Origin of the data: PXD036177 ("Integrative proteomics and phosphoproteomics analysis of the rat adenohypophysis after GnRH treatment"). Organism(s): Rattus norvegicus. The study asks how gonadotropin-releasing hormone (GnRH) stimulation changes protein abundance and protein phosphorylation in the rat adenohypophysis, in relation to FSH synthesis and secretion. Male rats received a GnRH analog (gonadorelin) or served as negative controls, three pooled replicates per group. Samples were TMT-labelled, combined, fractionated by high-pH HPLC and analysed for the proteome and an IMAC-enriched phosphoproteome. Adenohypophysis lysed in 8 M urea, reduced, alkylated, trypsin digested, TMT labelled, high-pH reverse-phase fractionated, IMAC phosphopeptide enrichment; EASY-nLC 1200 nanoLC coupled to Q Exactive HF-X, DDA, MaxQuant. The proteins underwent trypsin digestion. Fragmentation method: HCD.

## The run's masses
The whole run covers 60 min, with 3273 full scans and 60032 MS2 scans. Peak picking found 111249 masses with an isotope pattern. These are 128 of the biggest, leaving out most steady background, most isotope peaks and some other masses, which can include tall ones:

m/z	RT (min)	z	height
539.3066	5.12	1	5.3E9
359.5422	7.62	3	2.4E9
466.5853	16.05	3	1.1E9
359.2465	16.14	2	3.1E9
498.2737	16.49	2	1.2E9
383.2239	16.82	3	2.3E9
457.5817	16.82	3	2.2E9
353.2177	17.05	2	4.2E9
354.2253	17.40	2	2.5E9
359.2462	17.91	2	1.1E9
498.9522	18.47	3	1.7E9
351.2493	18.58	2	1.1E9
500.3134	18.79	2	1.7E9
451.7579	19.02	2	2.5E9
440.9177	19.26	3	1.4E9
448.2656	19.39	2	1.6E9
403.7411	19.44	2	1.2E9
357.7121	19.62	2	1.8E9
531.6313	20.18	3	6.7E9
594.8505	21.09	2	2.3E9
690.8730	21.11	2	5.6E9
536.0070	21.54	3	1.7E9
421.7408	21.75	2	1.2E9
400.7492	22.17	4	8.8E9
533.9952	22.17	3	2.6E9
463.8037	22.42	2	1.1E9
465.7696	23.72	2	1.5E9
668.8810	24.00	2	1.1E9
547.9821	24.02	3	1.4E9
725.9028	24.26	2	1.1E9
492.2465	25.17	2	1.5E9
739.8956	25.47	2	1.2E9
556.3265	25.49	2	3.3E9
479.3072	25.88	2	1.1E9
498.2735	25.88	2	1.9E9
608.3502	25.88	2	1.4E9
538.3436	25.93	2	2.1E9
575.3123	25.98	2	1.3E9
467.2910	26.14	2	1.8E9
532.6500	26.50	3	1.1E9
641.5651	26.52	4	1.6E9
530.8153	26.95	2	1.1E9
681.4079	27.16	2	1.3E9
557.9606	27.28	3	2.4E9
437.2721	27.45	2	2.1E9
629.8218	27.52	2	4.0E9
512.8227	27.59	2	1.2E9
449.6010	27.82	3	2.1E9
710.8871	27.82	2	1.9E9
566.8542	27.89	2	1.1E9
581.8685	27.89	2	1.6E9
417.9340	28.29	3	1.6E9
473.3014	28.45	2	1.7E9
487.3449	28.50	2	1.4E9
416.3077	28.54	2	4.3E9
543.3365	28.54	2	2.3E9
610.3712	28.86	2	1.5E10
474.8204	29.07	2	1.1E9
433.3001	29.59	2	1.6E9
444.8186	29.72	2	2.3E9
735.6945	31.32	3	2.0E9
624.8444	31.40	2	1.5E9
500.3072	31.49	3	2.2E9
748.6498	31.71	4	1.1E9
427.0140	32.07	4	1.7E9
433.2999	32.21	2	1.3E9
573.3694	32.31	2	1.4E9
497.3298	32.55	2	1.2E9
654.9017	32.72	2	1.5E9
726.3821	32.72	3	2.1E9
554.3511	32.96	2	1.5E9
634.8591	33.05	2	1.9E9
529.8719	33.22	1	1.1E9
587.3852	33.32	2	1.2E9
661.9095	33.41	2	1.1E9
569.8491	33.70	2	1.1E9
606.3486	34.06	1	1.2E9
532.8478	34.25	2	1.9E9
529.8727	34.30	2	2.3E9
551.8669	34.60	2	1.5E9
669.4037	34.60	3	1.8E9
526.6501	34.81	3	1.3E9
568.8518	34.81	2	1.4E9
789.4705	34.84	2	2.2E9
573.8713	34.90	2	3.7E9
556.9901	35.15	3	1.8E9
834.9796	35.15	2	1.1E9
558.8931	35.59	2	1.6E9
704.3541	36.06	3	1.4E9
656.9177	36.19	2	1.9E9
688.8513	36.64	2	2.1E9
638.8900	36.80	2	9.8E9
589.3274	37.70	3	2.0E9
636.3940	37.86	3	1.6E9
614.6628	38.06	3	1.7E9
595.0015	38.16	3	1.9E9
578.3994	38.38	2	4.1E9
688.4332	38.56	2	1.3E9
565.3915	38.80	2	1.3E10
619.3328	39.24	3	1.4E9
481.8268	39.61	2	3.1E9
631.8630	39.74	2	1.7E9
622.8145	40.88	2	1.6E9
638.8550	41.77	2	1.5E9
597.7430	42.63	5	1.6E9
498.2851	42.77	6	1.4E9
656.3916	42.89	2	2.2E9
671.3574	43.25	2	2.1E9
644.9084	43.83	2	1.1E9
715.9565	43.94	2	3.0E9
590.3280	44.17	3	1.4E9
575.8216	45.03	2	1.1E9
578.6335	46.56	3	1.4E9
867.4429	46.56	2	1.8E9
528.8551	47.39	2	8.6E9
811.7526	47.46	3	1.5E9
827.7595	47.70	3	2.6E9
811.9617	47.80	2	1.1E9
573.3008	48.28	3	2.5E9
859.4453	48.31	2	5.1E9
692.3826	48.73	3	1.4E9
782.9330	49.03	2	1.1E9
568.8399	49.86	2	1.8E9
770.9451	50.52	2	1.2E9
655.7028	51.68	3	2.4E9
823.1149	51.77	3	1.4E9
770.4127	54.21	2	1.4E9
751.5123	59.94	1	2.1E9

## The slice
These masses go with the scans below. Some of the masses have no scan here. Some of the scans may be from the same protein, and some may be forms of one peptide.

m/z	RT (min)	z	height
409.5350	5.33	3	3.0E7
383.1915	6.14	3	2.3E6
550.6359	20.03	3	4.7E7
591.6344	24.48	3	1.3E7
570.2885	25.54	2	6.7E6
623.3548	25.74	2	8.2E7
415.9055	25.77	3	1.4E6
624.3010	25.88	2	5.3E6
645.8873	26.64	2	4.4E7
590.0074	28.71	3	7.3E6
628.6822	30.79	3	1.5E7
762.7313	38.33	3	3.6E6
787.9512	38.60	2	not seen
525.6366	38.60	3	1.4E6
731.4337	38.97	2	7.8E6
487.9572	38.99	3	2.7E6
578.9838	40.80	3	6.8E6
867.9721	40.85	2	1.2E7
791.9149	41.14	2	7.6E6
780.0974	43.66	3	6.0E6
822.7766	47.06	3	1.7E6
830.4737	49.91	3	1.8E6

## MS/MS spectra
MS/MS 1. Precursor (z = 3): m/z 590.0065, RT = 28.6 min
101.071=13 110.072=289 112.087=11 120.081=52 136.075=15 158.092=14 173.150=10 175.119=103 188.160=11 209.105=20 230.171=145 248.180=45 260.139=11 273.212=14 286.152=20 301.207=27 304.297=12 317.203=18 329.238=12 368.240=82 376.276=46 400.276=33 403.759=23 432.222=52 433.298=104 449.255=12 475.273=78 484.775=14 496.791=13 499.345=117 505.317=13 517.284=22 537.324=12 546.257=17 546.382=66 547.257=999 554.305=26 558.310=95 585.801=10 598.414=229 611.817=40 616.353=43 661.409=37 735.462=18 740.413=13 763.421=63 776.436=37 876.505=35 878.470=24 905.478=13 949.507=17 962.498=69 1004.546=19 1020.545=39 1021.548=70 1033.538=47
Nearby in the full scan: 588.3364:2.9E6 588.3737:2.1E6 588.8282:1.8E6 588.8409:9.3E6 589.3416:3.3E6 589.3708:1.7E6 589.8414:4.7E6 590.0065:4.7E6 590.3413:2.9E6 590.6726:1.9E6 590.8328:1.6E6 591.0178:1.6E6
Sequences that fit:
1. [TMT6plex]-AVVVHAGEDDLGK[TMT6plex] (99%)
Assigned peaks: imm(H) 110.07, cleaved tag 230.17, a1 273.21, b1 301.21, b5++ 368.24, y1 376.28, b2 400.28, b6++ 403.76, y2 433.30, b8++ 496.79, b3 499.35, y3 546.38, b9++ 554.31, y9++ 585.80, b4 598.41, b10++ 611.82, y4 661.41, y5 776.44, y6 905.48, y7 962.50, y8 1033.54

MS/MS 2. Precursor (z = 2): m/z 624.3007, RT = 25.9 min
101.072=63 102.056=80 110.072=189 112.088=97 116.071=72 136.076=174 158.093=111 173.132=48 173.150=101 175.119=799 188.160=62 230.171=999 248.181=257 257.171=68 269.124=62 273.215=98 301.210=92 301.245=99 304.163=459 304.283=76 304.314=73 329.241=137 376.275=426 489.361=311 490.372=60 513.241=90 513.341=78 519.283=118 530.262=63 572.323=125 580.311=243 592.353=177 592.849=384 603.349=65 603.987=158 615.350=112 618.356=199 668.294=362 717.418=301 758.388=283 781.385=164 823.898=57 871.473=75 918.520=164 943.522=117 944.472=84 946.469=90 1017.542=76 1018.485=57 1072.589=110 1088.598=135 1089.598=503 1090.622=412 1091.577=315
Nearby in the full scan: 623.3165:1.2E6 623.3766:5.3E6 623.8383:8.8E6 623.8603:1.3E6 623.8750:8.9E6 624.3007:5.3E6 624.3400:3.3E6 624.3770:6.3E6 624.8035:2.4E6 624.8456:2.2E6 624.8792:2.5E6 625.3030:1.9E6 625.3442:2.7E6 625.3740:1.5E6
Sequences that fit:
1. [TMT6plex]-YC[Carbamidomethyl]DLYER (60%)
2. none of these (40%)
Assigned peaks: imm(E) 102.06, imm(R-NH3) 112.09, imm(Y) 136.08, y1-NH3 158.09, y1 175.12, cleaved tag 230.17, y2 304.16, y4 580.31, b3 668.29, b4 781.39

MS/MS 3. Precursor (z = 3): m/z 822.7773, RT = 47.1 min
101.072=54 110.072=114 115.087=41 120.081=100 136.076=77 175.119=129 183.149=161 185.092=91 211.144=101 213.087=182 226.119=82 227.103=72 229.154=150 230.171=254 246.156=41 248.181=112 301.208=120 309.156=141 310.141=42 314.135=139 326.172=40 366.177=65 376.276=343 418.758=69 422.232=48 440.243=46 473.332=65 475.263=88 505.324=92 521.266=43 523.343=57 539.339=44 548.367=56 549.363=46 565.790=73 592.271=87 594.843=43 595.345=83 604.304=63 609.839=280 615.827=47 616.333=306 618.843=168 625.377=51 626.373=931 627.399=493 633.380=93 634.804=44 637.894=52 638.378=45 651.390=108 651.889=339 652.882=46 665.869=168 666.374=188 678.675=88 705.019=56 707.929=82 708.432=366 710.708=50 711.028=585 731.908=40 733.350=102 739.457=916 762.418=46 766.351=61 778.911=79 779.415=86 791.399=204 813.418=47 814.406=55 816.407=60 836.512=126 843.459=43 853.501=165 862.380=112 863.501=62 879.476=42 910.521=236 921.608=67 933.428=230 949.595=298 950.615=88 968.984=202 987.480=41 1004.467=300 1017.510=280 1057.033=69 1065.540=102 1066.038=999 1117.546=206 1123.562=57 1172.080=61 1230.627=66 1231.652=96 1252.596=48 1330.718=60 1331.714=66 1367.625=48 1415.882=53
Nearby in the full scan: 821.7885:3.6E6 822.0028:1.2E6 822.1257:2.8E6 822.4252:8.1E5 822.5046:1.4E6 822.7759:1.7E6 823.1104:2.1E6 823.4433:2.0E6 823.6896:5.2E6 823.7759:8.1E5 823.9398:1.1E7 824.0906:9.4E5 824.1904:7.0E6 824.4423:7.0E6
Sequences that fit:
1. [TMT6plex]-LVGGAPEGPQTLLAAEEETQAR (99%)
Assigned peaks: imm(Q) 101.07, y1 175.12, cleaved tag 230.17, y2 246.16, y4 475.26, y5 604.30, y11++ 615.83, b5 627.40, y6 733.35, b7 853.50, b8 910.52, y8 933.43, y9 1004.47, y10 1117.55, y11 1230.63
Further peaks fit a co-eluting peptide: [TMT6plex]-APLDIPIPDPPPK[TMT6plex]DDEMETEQEK[TMT6plex], charge 4, m/z 823.69; its peaks: y1 376.28, b4 626.37, y3 633.38, b5 739.46, y4 762.42, b6 836.51, b7 949.60, y8 1252.60, y9 1367.63

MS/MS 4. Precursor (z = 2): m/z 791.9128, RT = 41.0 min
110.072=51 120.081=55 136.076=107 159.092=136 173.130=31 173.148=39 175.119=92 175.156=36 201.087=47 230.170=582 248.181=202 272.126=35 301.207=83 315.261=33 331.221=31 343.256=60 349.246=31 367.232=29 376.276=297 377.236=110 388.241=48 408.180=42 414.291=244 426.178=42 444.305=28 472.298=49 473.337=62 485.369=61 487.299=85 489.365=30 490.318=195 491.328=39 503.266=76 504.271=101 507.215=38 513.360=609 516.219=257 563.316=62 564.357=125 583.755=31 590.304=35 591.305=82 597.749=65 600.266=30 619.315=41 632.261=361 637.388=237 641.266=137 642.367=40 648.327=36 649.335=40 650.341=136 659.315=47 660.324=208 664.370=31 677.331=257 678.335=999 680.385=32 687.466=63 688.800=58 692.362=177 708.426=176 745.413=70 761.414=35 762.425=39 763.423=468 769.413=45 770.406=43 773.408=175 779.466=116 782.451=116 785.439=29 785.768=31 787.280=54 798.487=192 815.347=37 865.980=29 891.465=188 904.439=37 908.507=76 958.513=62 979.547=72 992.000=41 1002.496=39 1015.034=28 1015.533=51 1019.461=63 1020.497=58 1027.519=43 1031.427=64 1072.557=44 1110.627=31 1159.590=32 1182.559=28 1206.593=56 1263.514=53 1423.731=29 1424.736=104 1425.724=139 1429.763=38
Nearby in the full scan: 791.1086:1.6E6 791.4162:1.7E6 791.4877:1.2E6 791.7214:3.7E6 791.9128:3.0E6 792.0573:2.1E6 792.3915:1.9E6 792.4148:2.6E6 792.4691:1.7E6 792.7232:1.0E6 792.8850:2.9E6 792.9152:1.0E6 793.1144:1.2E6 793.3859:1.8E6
Sequences that fit:
1. [TMT6plex]-FWEPDDSTK[TMT6plex] (90%)
Assigned peaks: imm(F) 120.08, imm(W) 159.09, cleaved tag 230.17, a1 349.25, y1 376.28, b1 377.24, b2 563.32, y3 564.36, a3 664.37, b3 692.36, y6 891.47, b5 904.44, y7-H2O 1002.50, b6 1019.46, y7 1020.50, y8 1206.59

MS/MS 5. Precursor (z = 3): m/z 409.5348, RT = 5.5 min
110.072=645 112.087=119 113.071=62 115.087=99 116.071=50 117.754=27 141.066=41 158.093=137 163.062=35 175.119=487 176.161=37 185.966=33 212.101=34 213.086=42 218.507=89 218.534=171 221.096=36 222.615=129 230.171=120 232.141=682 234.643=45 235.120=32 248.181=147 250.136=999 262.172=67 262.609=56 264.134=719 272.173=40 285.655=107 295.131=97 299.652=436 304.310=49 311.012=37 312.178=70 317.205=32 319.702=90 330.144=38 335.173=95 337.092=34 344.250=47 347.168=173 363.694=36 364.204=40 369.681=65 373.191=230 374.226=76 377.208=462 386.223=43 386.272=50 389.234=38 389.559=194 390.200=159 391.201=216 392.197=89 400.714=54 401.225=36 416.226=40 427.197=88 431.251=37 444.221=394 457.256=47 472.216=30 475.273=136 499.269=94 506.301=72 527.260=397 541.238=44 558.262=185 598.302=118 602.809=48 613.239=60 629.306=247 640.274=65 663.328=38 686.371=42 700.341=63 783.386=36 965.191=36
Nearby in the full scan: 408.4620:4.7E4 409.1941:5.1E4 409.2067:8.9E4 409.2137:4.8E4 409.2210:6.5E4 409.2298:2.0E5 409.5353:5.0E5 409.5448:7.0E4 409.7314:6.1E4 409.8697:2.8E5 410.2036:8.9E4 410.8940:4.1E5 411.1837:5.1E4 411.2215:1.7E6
Sequences that fit: no reliable match

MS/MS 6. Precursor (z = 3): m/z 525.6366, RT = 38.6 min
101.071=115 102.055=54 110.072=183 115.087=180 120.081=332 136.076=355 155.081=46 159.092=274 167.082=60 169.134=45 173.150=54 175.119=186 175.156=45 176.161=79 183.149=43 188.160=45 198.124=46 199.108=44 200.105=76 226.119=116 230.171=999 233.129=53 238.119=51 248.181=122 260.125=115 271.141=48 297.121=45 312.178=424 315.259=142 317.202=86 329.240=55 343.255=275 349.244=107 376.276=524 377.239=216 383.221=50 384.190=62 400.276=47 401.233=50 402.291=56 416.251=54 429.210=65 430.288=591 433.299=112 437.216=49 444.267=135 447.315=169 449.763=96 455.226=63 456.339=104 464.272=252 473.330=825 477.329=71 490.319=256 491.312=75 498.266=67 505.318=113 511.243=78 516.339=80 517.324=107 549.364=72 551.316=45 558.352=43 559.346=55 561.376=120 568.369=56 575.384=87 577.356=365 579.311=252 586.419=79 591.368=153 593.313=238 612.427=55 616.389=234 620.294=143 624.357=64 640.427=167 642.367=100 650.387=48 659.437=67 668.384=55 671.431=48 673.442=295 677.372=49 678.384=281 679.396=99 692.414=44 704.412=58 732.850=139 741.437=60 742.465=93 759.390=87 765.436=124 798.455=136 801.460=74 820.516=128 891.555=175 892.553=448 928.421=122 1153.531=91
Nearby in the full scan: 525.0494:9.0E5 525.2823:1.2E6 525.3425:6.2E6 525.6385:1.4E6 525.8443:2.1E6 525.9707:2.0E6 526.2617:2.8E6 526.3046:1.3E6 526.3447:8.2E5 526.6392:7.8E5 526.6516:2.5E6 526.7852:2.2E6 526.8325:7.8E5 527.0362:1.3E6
Sequences that fit:
1. [TMT6plex]-VDPTVGWTGGK[TMT6plex] (90%)
Assigned peaks: imm(W) 159.09, cleaved tag 230.17, b1 329.24, y1 376.28, y2 433.30, b2 444.27, y3 490.32, y4 591.37, b4-H2O 624.36, b4 642.37, b5 741.44, b6 798.46

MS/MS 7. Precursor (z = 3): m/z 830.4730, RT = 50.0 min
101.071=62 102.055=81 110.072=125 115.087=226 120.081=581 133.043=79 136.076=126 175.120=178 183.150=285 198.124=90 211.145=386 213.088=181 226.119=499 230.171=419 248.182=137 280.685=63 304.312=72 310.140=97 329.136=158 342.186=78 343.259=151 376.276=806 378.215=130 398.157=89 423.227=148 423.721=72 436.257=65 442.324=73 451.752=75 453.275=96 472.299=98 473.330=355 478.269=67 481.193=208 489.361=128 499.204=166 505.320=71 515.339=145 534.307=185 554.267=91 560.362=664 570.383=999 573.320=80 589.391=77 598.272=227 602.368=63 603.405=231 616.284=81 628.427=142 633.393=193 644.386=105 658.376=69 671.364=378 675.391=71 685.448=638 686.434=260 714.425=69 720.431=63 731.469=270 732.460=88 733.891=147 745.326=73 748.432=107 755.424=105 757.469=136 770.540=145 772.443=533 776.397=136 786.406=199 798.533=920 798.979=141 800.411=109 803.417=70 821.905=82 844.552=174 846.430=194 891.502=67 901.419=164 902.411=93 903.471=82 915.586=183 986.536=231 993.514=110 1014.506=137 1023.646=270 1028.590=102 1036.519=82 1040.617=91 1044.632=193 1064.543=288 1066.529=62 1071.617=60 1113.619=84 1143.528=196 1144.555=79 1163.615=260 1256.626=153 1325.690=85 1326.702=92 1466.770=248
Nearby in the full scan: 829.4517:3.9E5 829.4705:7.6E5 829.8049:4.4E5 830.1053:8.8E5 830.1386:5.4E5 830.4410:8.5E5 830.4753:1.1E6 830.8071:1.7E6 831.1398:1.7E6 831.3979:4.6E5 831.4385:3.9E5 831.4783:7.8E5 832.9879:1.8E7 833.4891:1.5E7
Sequences that fit:
1. [TMT6plex]-TAILGLPQPLLEIN[Deamidated]DHPVYR (99%)
Assigned peaks: imm(Q) 101.07, imm(E) 102.06, imm(H) 110.07, imm(Y) 136.08, y1 175.12, cleaved tag 230.17, LPQP internal 436.26, PLLE internal 453.28, b3 515.34, y4 534.31, b4 628.43, y5 671.36, b5 685.45, y12++ 733.89, a6 770.54, b6 798.53, y7 901.42, y8 1014.51, b8 1023.65, y10 1256.63, y12 1466.77

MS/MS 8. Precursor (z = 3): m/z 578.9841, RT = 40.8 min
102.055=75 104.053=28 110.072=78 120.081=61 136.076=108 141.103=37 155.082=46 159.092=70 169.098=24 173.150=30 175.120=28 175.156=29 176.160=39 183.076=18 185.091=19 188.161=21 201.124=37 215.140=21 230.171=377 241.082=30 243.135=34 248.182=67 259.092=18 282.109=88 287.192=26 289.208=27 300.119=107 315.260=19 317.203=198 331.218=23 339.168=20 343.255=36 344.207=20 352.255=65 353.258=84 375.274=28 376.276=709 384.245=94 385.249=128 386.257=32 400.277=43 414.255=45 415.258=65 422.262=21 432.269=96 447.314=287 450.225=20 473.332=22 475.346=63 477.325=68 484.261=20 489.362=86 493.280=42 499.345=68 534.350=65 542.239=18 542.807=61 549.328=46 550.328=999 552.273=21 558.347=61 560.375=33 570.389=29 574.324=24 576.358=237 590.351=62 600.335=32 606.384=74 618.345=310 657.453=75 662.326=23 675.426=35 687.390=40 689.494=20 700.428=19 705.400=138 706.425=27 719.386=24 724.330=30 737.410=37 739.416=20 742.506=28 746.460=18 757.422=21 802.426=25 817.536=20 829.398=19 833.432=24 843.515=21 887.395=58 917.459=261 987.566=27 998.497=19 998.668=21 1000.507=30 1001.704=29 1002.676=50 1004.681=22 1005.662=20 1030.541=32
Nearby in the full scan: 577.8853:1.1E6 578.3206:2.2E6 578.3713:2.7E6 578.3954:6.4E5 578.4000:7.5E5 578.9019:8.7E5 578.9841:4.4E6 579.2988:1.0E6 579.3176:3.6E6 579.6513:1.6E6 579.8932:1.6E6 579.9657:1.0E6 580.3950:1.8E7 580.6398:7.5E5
Sequences that fit:
1. [TMT6plex]-TTWPSDLEEAK[TMT6plex] (99%)
Assigned peaks: imm(E) 102.06, imm(W) 159.09, cleaved tag 230.17, PSD-H2O internal 282.11, PSD internal 300.12, b1 331.22, y1 376.28, b2-H2O 414.26, b2 432.27, y2 447.31, y3-H2O 558.35, y3 576.36, a3 590.35, b3-H2O 600.34, b3 618.35, y4-H2O 687.39, y4 705.40, b5 802.43, b6 917.46, b7 1030.54

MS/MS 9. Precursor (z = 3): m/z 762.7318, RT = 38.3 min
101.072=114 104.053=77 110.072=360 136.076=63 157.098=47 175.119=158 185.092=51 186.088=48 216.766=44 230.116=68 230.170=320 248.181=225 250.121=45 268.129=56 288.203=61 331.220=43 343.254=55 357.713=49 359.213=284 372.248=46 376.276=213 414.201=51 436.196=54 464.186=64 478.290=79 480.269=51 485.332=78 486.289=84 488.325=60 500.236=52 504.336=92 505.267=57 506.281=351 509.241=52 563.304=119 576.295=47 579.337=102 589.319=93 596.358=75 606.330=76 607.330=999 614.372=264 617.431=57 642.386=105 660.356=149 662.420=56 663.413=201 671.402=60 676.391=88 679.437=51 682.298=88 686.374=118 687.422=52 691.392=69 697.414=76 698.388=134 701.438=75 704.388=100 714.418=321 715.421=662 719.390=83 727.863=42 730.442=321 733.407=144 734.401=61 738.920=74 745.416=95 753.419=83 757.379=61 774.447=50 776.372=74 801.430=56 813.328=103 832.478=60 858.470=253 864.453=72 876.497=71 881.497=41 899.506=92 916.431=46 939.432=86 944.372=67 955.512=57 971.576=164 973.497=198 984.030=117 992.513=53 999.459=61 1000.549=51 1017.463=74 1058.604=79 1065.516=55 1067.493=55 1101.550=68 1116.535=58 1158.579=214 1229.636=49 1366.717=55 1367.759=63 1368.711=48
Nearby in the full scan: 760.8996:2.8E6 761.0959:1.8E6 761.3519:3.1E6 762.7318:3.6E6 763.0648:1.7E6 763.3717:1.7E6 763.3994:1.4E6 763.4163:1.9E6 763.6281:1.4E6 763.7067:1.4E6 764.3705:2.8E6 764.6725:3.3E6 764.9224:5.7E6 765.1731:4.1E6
Sequences that fit:
1. [TMT6plex]-AALETPSTQGQDGSPESLIR (99%)
Assigned peaks: imm(Q) 101.07, y1 175.12, cleaved tag 230.17, y2 288.20, y6++ 357.71, b2 372.25, PSTQ internal 414.20, b3 485.33, y4 488.33, b4-H2O 596.36, b4 614.37, a5 687.42, b5-H2O 697.41, y6 714.42, b5 715.42, y8 858.47, b7-H2O 881.50, b7 899.51, y9 973.50, b8 1000.55, y10 1101.55, y11 1158.58
Further peaks fit a co-eluting peptide: [TMT6plex]-ASPNSDDTVLSPQELQK[TMT6plex], charge 3, m/z 763.08; its peaks: y1 376.28, y2 504.34, b5 686.37, y6 971.58, y7 1058.60, b9 1116.54

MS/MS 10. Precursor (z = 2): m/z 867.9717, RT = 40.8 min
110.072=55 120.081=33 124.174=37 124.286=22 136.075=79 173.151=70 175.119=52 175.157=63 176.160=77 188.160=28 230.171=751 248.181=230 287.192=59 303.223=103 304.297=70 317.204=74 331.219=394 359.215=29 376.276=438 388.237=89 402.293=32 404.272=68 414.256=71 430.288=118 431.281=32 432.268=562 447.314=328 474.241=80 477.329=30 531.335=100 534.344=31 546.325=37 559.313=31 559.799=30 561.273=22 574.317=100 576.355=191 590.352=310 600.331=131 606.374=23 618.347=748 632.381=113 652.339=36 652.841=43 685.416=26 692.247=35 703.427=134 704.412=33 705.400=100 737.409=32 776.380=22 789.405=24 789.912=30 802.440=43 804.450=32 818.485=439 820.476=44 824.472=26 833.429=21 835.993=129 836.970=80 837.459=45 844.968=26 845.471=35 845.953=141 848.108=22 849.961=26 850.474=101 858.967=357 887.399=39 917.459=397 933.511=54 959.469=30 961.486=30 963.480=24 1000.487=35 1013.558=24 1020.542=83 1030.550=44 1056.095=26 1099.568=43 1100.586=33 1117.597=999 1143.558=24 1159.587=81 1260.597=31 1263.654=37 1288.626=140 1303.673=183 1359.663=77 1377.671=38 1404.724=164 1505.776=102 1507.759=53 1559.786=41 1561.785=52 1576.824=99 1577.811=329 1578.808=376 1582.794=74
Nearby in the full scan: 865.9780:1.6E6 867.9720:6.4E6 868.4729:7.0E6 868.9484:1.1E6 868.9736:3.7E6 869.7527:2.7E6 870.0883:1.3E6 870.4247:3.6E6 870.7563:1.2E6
The same neutral mass as scan 8, at another charge and at about the same time. The peaks in common include that scan's b2, b3, b6, b7, y1, y2, y3 and y4.
Sequences that fit:
1. [TMT6plex]-TTWPSDLEEAK[TMT6plex] (99%)
Assigned peaks: cleaved tag 230.17, a1 303.22, b1 331.22, y1 376.28, a2 404.27, b2-H2O 414.26, y2-NH3 430.29, b2 432.27, y2 447.31, y3 576.36, a3 590.35, b3-H2O 600.33, b3 618.35, y9++ 652.34, y9++ 13C 652.84, y4 705.40, y5 818.49, precursor-H2O++ 858.97, b6 917.46, y6 933.51, y7 1020.54, b7 1030.55, y8 1117.60, b8 1159.59, b9 1288.63, y9 1303.67, b10 1359.66, y10 1404.72

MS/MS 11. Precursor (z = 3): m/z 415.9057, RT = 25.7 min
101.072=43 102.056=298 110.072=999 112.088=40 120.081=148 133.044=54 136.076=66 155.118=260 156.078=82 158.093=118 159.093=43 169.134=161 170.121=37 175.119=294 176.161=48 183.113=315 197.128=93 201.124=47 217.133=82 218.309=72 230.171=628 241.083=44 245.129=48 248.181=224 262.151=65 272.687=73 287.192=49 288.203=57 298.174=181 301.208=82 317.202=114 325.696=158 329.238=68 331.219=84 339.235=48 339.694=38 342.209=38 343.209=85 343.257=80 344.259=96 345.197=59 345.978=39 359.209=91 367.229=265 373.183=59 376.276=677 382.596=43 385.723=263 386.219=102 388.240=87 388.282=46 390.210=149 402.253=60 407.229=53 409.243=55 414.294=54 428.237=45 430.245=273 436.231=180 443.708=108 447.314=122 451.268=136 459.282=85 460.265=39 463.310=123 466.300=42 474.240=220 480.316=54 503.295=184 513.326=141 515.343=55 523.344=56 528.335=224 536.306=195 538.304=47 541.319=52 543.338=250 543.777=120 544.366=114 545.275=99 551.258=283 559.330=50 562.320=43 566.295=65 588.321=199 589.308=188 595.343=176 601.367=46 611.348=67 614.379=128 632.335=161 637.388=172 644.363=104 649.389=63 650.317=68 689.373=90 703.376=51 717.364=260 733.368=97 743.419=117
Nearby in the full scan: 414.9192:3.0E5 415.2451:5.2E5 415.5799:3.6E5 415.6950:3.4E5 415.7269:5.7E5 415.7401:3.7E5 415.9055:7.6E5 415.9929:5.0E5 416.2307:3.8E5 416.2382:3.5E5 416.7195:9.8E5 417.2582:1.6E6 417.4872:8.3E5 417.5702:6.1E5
Sequences that fit:
1. [TMT6plex]-AEIAEIQSR (99%)
Assigned peaks: imm(Q) 101.07, imm(E) 102.06, imm(R-NH3) 112.09, y1-NH3 158.09, y1 175.12, cleaved tag 230.17, y2-NH3 245.13, y2 262.15, b1 301.21, y3-NH3 373.18, y3 390.21, a2 402.25, y4 503.30, a3 515.34, b3 543.34, b4 614.38, y5 632.34, y6 703.38, b5 743.42

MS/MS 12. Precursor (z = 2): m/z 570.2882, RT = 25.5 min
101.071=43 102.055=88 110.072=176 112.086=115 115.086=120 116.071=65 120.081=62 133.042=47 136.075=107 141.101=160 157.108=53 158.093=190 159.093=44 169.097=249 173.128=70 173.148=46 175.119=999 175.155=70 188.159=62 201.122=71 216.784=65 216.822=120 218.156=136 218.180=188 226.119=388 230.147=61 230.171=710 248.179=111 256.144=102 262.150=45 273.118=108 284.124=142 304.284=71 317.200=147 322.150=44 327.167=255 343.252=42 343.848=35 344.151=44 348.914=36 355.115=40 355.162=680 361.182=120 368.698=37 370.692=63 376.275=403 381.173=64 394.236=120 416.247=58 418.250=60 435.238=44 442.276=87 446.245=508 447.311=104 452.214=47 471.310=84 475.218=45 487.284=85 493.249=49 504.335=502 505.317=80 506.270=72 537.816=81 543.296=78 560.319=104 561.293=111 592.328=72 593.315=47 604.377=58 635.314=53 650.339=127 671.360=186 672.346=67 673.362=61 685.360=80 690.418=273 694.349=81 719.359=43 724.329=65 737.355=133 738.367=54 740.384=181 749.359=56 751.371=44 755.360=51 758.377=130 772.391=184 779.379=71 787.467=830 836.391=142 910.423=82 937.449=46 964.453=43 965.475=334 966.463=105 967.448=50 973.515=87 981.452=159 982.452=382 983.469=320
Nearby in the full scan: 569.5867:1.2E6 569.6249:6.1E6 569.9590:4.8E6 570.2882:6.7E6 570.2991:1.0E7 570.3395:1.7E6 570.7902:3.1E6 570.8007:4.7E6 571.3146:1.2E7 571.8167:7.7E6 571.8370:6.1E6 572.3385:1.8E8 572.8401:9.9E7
Sequences that fit:
1. [TMT6plex]-WAYEGER (85%)
2. none of these (15%)
Assigned peaks: imm(E) 102.06, imm(R-NH3) 112.09, imm(Y) 136.08, y1-H2O 157.11, y1-NH3 158.09, imm(W) 159.09, y1 175.12, cleaved tag 230.17, y3-NH3 344.15, y3 361.18, b1 416.25, b2 487.28, precursor-H2O++ 561.29, b3 650.34, y6 724.33, b4 779.38, b6 965.48

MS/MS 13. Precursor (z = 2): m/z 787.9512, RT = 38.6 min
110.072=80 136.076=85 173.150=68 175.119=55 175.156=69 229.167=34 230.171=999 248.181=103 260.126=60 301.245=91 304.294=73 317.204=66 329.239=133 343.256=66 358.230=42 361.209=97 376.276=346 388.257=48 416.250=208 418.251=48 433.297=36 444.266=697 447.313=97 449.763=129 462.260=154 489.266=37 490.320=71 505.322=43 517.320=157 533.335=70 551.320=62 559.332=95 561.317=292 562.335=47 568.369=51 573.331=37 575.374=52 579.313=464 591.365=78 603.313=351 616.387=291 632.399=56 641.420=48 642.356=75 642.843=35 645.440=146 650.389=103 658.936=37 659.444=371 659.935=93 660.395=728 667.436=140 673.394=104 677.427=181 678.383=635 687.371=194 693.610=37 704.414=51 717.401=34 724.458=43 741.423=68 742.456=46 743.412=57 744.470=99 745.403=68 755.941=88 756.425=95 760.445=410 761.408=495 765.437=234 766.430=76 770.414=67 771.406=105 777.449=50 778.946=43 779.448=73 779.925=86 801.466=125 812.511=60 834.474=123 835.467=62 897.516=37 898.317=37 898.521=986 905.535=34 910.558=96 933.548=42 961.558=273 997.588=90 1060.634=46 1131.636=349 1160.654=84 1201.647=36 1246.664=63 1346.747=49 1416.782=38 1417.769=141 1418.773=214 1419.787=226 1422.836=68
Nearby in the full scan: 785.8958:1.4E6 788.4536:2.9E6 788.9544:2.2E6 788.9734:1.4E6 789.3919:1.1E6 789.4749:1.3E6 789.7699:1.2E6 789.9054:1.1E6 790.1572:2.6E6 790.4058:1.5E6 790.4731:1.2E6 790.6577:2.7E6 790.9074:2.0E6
The same neutral mass as scan 6, in a different charge state and at about the same time. Shared peaks include scan 6's b1, b2, y1, y2, y3 and y4.
Sequences that fit:
1. [TMT6plex]-VDPTVGWTGGK[TMT6plex] (99%)
Assigned peaks: cleaved tag 230.17, a1 301.25, b1 329.24, y1 376.28, y2 433.30, b2 444.27, y3 490.32, y4 591.37, y5 777.45, precursor-H2O++ 778.95, precursor-H2O++ 13C 779.45, y6 834.47, y9 1131.64, y10 1246.66

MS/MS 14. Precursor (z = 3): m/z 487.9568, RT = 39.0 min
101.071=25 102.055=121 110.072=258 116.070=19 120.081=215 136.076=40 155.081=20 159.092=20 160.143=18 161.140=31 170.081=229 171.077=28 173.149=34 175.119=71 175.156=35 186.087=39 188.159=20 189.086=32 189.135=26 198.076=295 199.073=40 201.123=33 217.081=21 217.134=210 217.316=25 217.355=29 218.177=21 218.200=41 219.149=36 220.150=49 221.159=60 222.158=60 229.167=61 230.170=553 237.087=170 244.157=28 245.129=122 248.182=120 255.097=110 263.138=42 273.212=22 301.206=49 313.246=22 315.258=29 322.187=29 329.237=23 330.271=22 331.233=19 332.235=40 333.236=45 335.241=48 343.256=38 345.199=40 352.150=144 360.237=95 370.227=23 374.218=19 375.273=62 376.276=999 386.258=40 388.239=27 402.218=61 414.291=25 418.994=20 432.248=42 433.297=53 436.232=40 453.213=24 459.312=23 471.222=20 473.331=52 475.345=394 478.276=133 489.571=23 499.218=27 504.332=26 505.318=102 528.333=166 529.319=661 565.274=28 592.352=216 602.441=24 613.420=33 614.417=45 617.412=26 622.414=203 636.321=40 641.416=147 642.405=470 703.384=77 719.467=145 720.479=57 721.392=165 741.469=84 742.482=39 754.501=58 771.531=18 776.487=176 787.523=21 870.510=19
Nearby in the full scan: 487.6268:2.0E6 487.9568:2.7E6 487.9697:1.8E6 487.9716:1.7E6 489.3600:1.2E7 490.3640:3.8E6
Sequences that fit:
1. [TMT6plex]-ALDIVESEK[TMT6plex] (99%)
Assigned peaks: imm(E) 102.06, cleaved tag 230.17, y2-H2O++ 244.16, a1 273.21, b1 301.21, y1 376.28, y5-NH3++ 402.22, b2 414.29, y2 505.32, b3 529.32, y3 592.35, b4 642.41, y4-H2O 703.38, y4 721.39, b5 741.47, b6 870.51

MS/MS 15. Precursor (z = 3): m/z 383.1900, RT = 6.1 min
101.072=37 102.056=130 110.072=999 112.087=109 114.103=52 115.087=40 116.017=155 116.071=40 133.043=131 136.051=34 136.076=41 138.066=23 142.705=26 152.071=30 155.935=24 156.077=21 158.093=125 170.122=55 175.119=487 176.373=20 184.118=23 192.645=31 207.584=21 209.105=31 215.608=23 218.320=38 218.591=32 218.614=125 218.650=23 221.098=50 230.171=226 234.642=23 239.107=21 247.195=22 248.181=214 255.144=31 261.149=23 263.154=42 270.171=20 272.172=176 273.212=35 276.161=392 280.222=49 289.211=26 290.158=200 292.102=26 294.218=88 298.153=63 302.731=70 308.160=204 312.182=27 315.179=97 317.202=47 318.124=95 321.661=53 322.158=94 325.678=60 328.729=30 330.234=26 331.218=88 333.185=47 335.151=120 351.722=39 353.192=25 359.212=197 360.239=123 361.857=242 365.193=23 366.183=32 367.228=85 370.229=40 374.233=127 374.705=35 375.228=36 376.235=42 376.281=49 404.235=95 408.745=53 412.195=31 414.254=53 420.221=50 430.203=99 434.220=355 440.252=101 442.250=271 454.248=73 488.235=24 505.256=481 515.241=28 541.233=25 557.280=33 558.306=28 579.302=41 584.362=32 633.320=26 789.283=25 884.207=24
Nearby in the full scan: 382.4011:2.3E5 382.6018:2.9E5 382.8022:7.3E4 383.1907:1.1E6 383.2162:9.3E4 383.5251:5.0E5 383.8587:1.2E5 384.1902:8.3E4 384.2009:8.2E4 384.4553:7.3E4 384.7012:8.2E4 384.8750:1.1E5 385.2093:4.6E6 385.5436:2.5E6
Sequences that fit:
1. [TMT6plex]-EM[Oxidation]HAVC[Carbamidomethyl]R (99%)
Assigned peaks: imm(E) 102.06, imm(H) 110.07, imm(R-NH3) 112.09, imm(C(cam)) 133.04, y1-NH3 158.09, y1 175.12, cleaved tag 230.17, y2-NH3 318.12, y5++ 321.66, b3++ 322.16, a1 331.22, y2 335.15, b1 359.21, precursor-CH4SO+++ 361.86, y3 434.22, b2-CH4SO 442.25, b2-H2O 488.24, y4 505.26

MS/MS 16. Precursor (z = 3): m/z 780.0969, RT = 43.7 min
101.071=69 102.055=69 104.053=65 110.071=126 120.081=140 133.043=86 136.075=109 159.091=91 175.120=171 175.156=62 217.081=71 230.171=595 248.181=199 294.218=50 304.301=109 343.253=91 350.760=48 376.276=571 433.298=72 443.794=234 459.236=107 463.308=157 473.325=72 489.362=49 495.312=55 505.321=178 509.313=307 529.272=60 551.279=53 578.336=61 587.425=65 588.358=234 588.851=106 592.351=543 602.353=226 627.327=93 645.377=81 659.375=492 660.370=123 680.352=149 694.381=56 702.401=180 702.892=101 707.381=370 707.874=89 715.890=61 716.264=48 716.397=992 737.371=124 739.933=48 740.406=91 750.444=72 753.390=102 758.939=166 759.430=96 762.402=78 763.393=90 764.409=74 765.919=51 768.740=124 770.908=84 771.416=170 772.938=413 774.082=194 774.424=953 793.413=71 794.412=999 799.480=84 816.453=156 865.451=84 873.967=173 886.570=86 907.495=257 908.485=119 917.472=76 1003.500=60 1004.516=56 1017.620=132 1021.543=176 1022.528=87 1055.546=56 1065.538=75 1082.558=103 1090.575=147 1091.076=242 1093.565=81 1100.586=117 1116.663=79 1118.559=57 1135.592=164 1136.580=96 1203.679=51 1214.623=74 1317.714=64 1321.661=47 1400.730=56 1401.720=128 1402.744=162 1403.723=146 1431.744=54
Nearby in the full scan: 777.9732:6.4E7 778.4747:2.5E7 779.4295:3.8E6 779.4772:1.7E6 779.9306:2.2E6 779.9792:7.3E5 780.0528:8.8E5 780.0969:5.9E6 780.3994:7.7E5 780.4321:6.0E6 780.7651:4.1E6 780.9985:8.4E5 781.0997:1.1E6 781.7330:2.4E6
Sequences that fit:
1. [TMT6plex]-K[TMT6plex]LGEMWNNLSDSEK[TMT6plex] (99%)
Assigned peaks: imm(E) 102.06, imm(M) 104.05, imm(W) 159.09, SE internal 217.08, cleaved tag 230.17, b1++ 294.22, b2++ 350.76, y1 376.28, b4++ 443.79, y2 505.32, b5++ 509.31, b1 587.43, y3 592.35, b6++ 602.35, b7++ 659.38, y4 707.38, b8++ 716.40, b9++ 772.94, precursor-NH3+++ 774.42, y5 794.41, b10++ 816.45, b11-NH3++ 865.45, b11++ 873.97, b4 886.57, y6 907.50, b12-H2O++ 908.49, y7-NH3 1004.52, b5 1017.62, y7 1021.54, y8-NH3 1118.56, y8 1135.59, y9 1321.66

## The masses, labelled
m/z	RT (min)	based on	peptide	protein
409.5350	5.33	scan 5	no label	-
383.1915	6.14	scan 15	[TMT6plex]-EM[Oxidation]HAVC[Carbamidomethyl]R	Sod3
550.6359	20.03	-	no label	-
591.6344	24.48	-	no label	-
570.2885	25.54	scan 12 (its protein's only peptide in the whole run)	[TMT6plex]-WAYEGER	Mvk (rests on one peptide)
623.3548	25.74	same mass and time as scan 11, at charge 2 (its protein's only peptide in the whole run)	[TMT6plex]-AEIAEIQSR	Ralbp1 (rests on one peptide)
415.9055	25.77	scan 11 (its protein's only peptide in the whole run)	[TMT6plex]-AEIAEIQSR	Ralbp1 (rests on one peptide)
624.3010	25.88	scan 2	[TMT6plex]-YC[Carbamidomethyl]DLYER (uncertain)	Cul9, if the peptide is right
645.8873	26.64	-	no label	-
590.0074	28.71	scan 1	[TMT6plex]-AVVVHAGEDDLGK[TMT6plex]	Sod3
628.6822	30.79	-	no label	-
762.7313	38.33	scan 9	[TMT6plex]-AALETPSTQGQDGSPESLIR	Cul9
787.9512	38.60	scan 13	[TMT6plex]-VDPTVGWTGGK[TMT6plex]	Cleavage and polyadenylation specificity factor subunit 1 (A6HSB1)
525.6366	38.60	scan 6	[TMT6plex]-VDPTVGWTGGK[TMT6plex]	Cleavage and polyadenylation specificity factor subunit 1 (A6HSB1)
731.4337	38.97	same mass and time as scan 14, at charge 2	[TMT6plex]-ALDIVESEK[TMT6plex]	Xpo5
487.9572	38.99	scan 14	[TMT6plex]-ALDIVESEK[TMT6plex]	Xpo5
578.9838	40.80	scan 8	[TMT6plex]-TTWPSDLEEAK[TMT6plex]	Xpo5
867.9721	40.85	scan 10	[TMT6plex]-TTWPSDLEEAK[TMT6plex]	Xpo5
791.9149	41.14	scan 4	[TMT6plex]-FWEPDDSTK[TMT6plex]	Pum2
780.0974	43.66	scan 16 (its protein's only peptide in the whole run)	[TMT6plex]-K[TMT6plex]LGEMWNNLSDSEK[TMT6plex]	Hmgb3 (rests on one peptide)
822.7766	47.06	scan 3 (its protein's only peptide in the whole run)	[TMT6plex]-LVGGAPEGPQTLLAAEEETQAR	Flvcr1 (rests on one peptide)
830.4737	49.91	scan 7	[TMT6plex]-TAILGLPQPLLEIN[Deamidated]DHPVYR	Xpo5

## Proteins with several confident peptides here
- Scans 1 and 15: 2 peptides of Extracellular superoxide dismutase [Cu-Zn] (Sod3, Q08420). These scans cover residues 65-71 and 184-196 of its 244 residues.
- Scans 7, 8, 10 and 14: 3 peptides of Exportin-5 (Xpo5, A0A8I6AKL8). These scans cover residues 752-762 and 819-847 of its 1221 residues.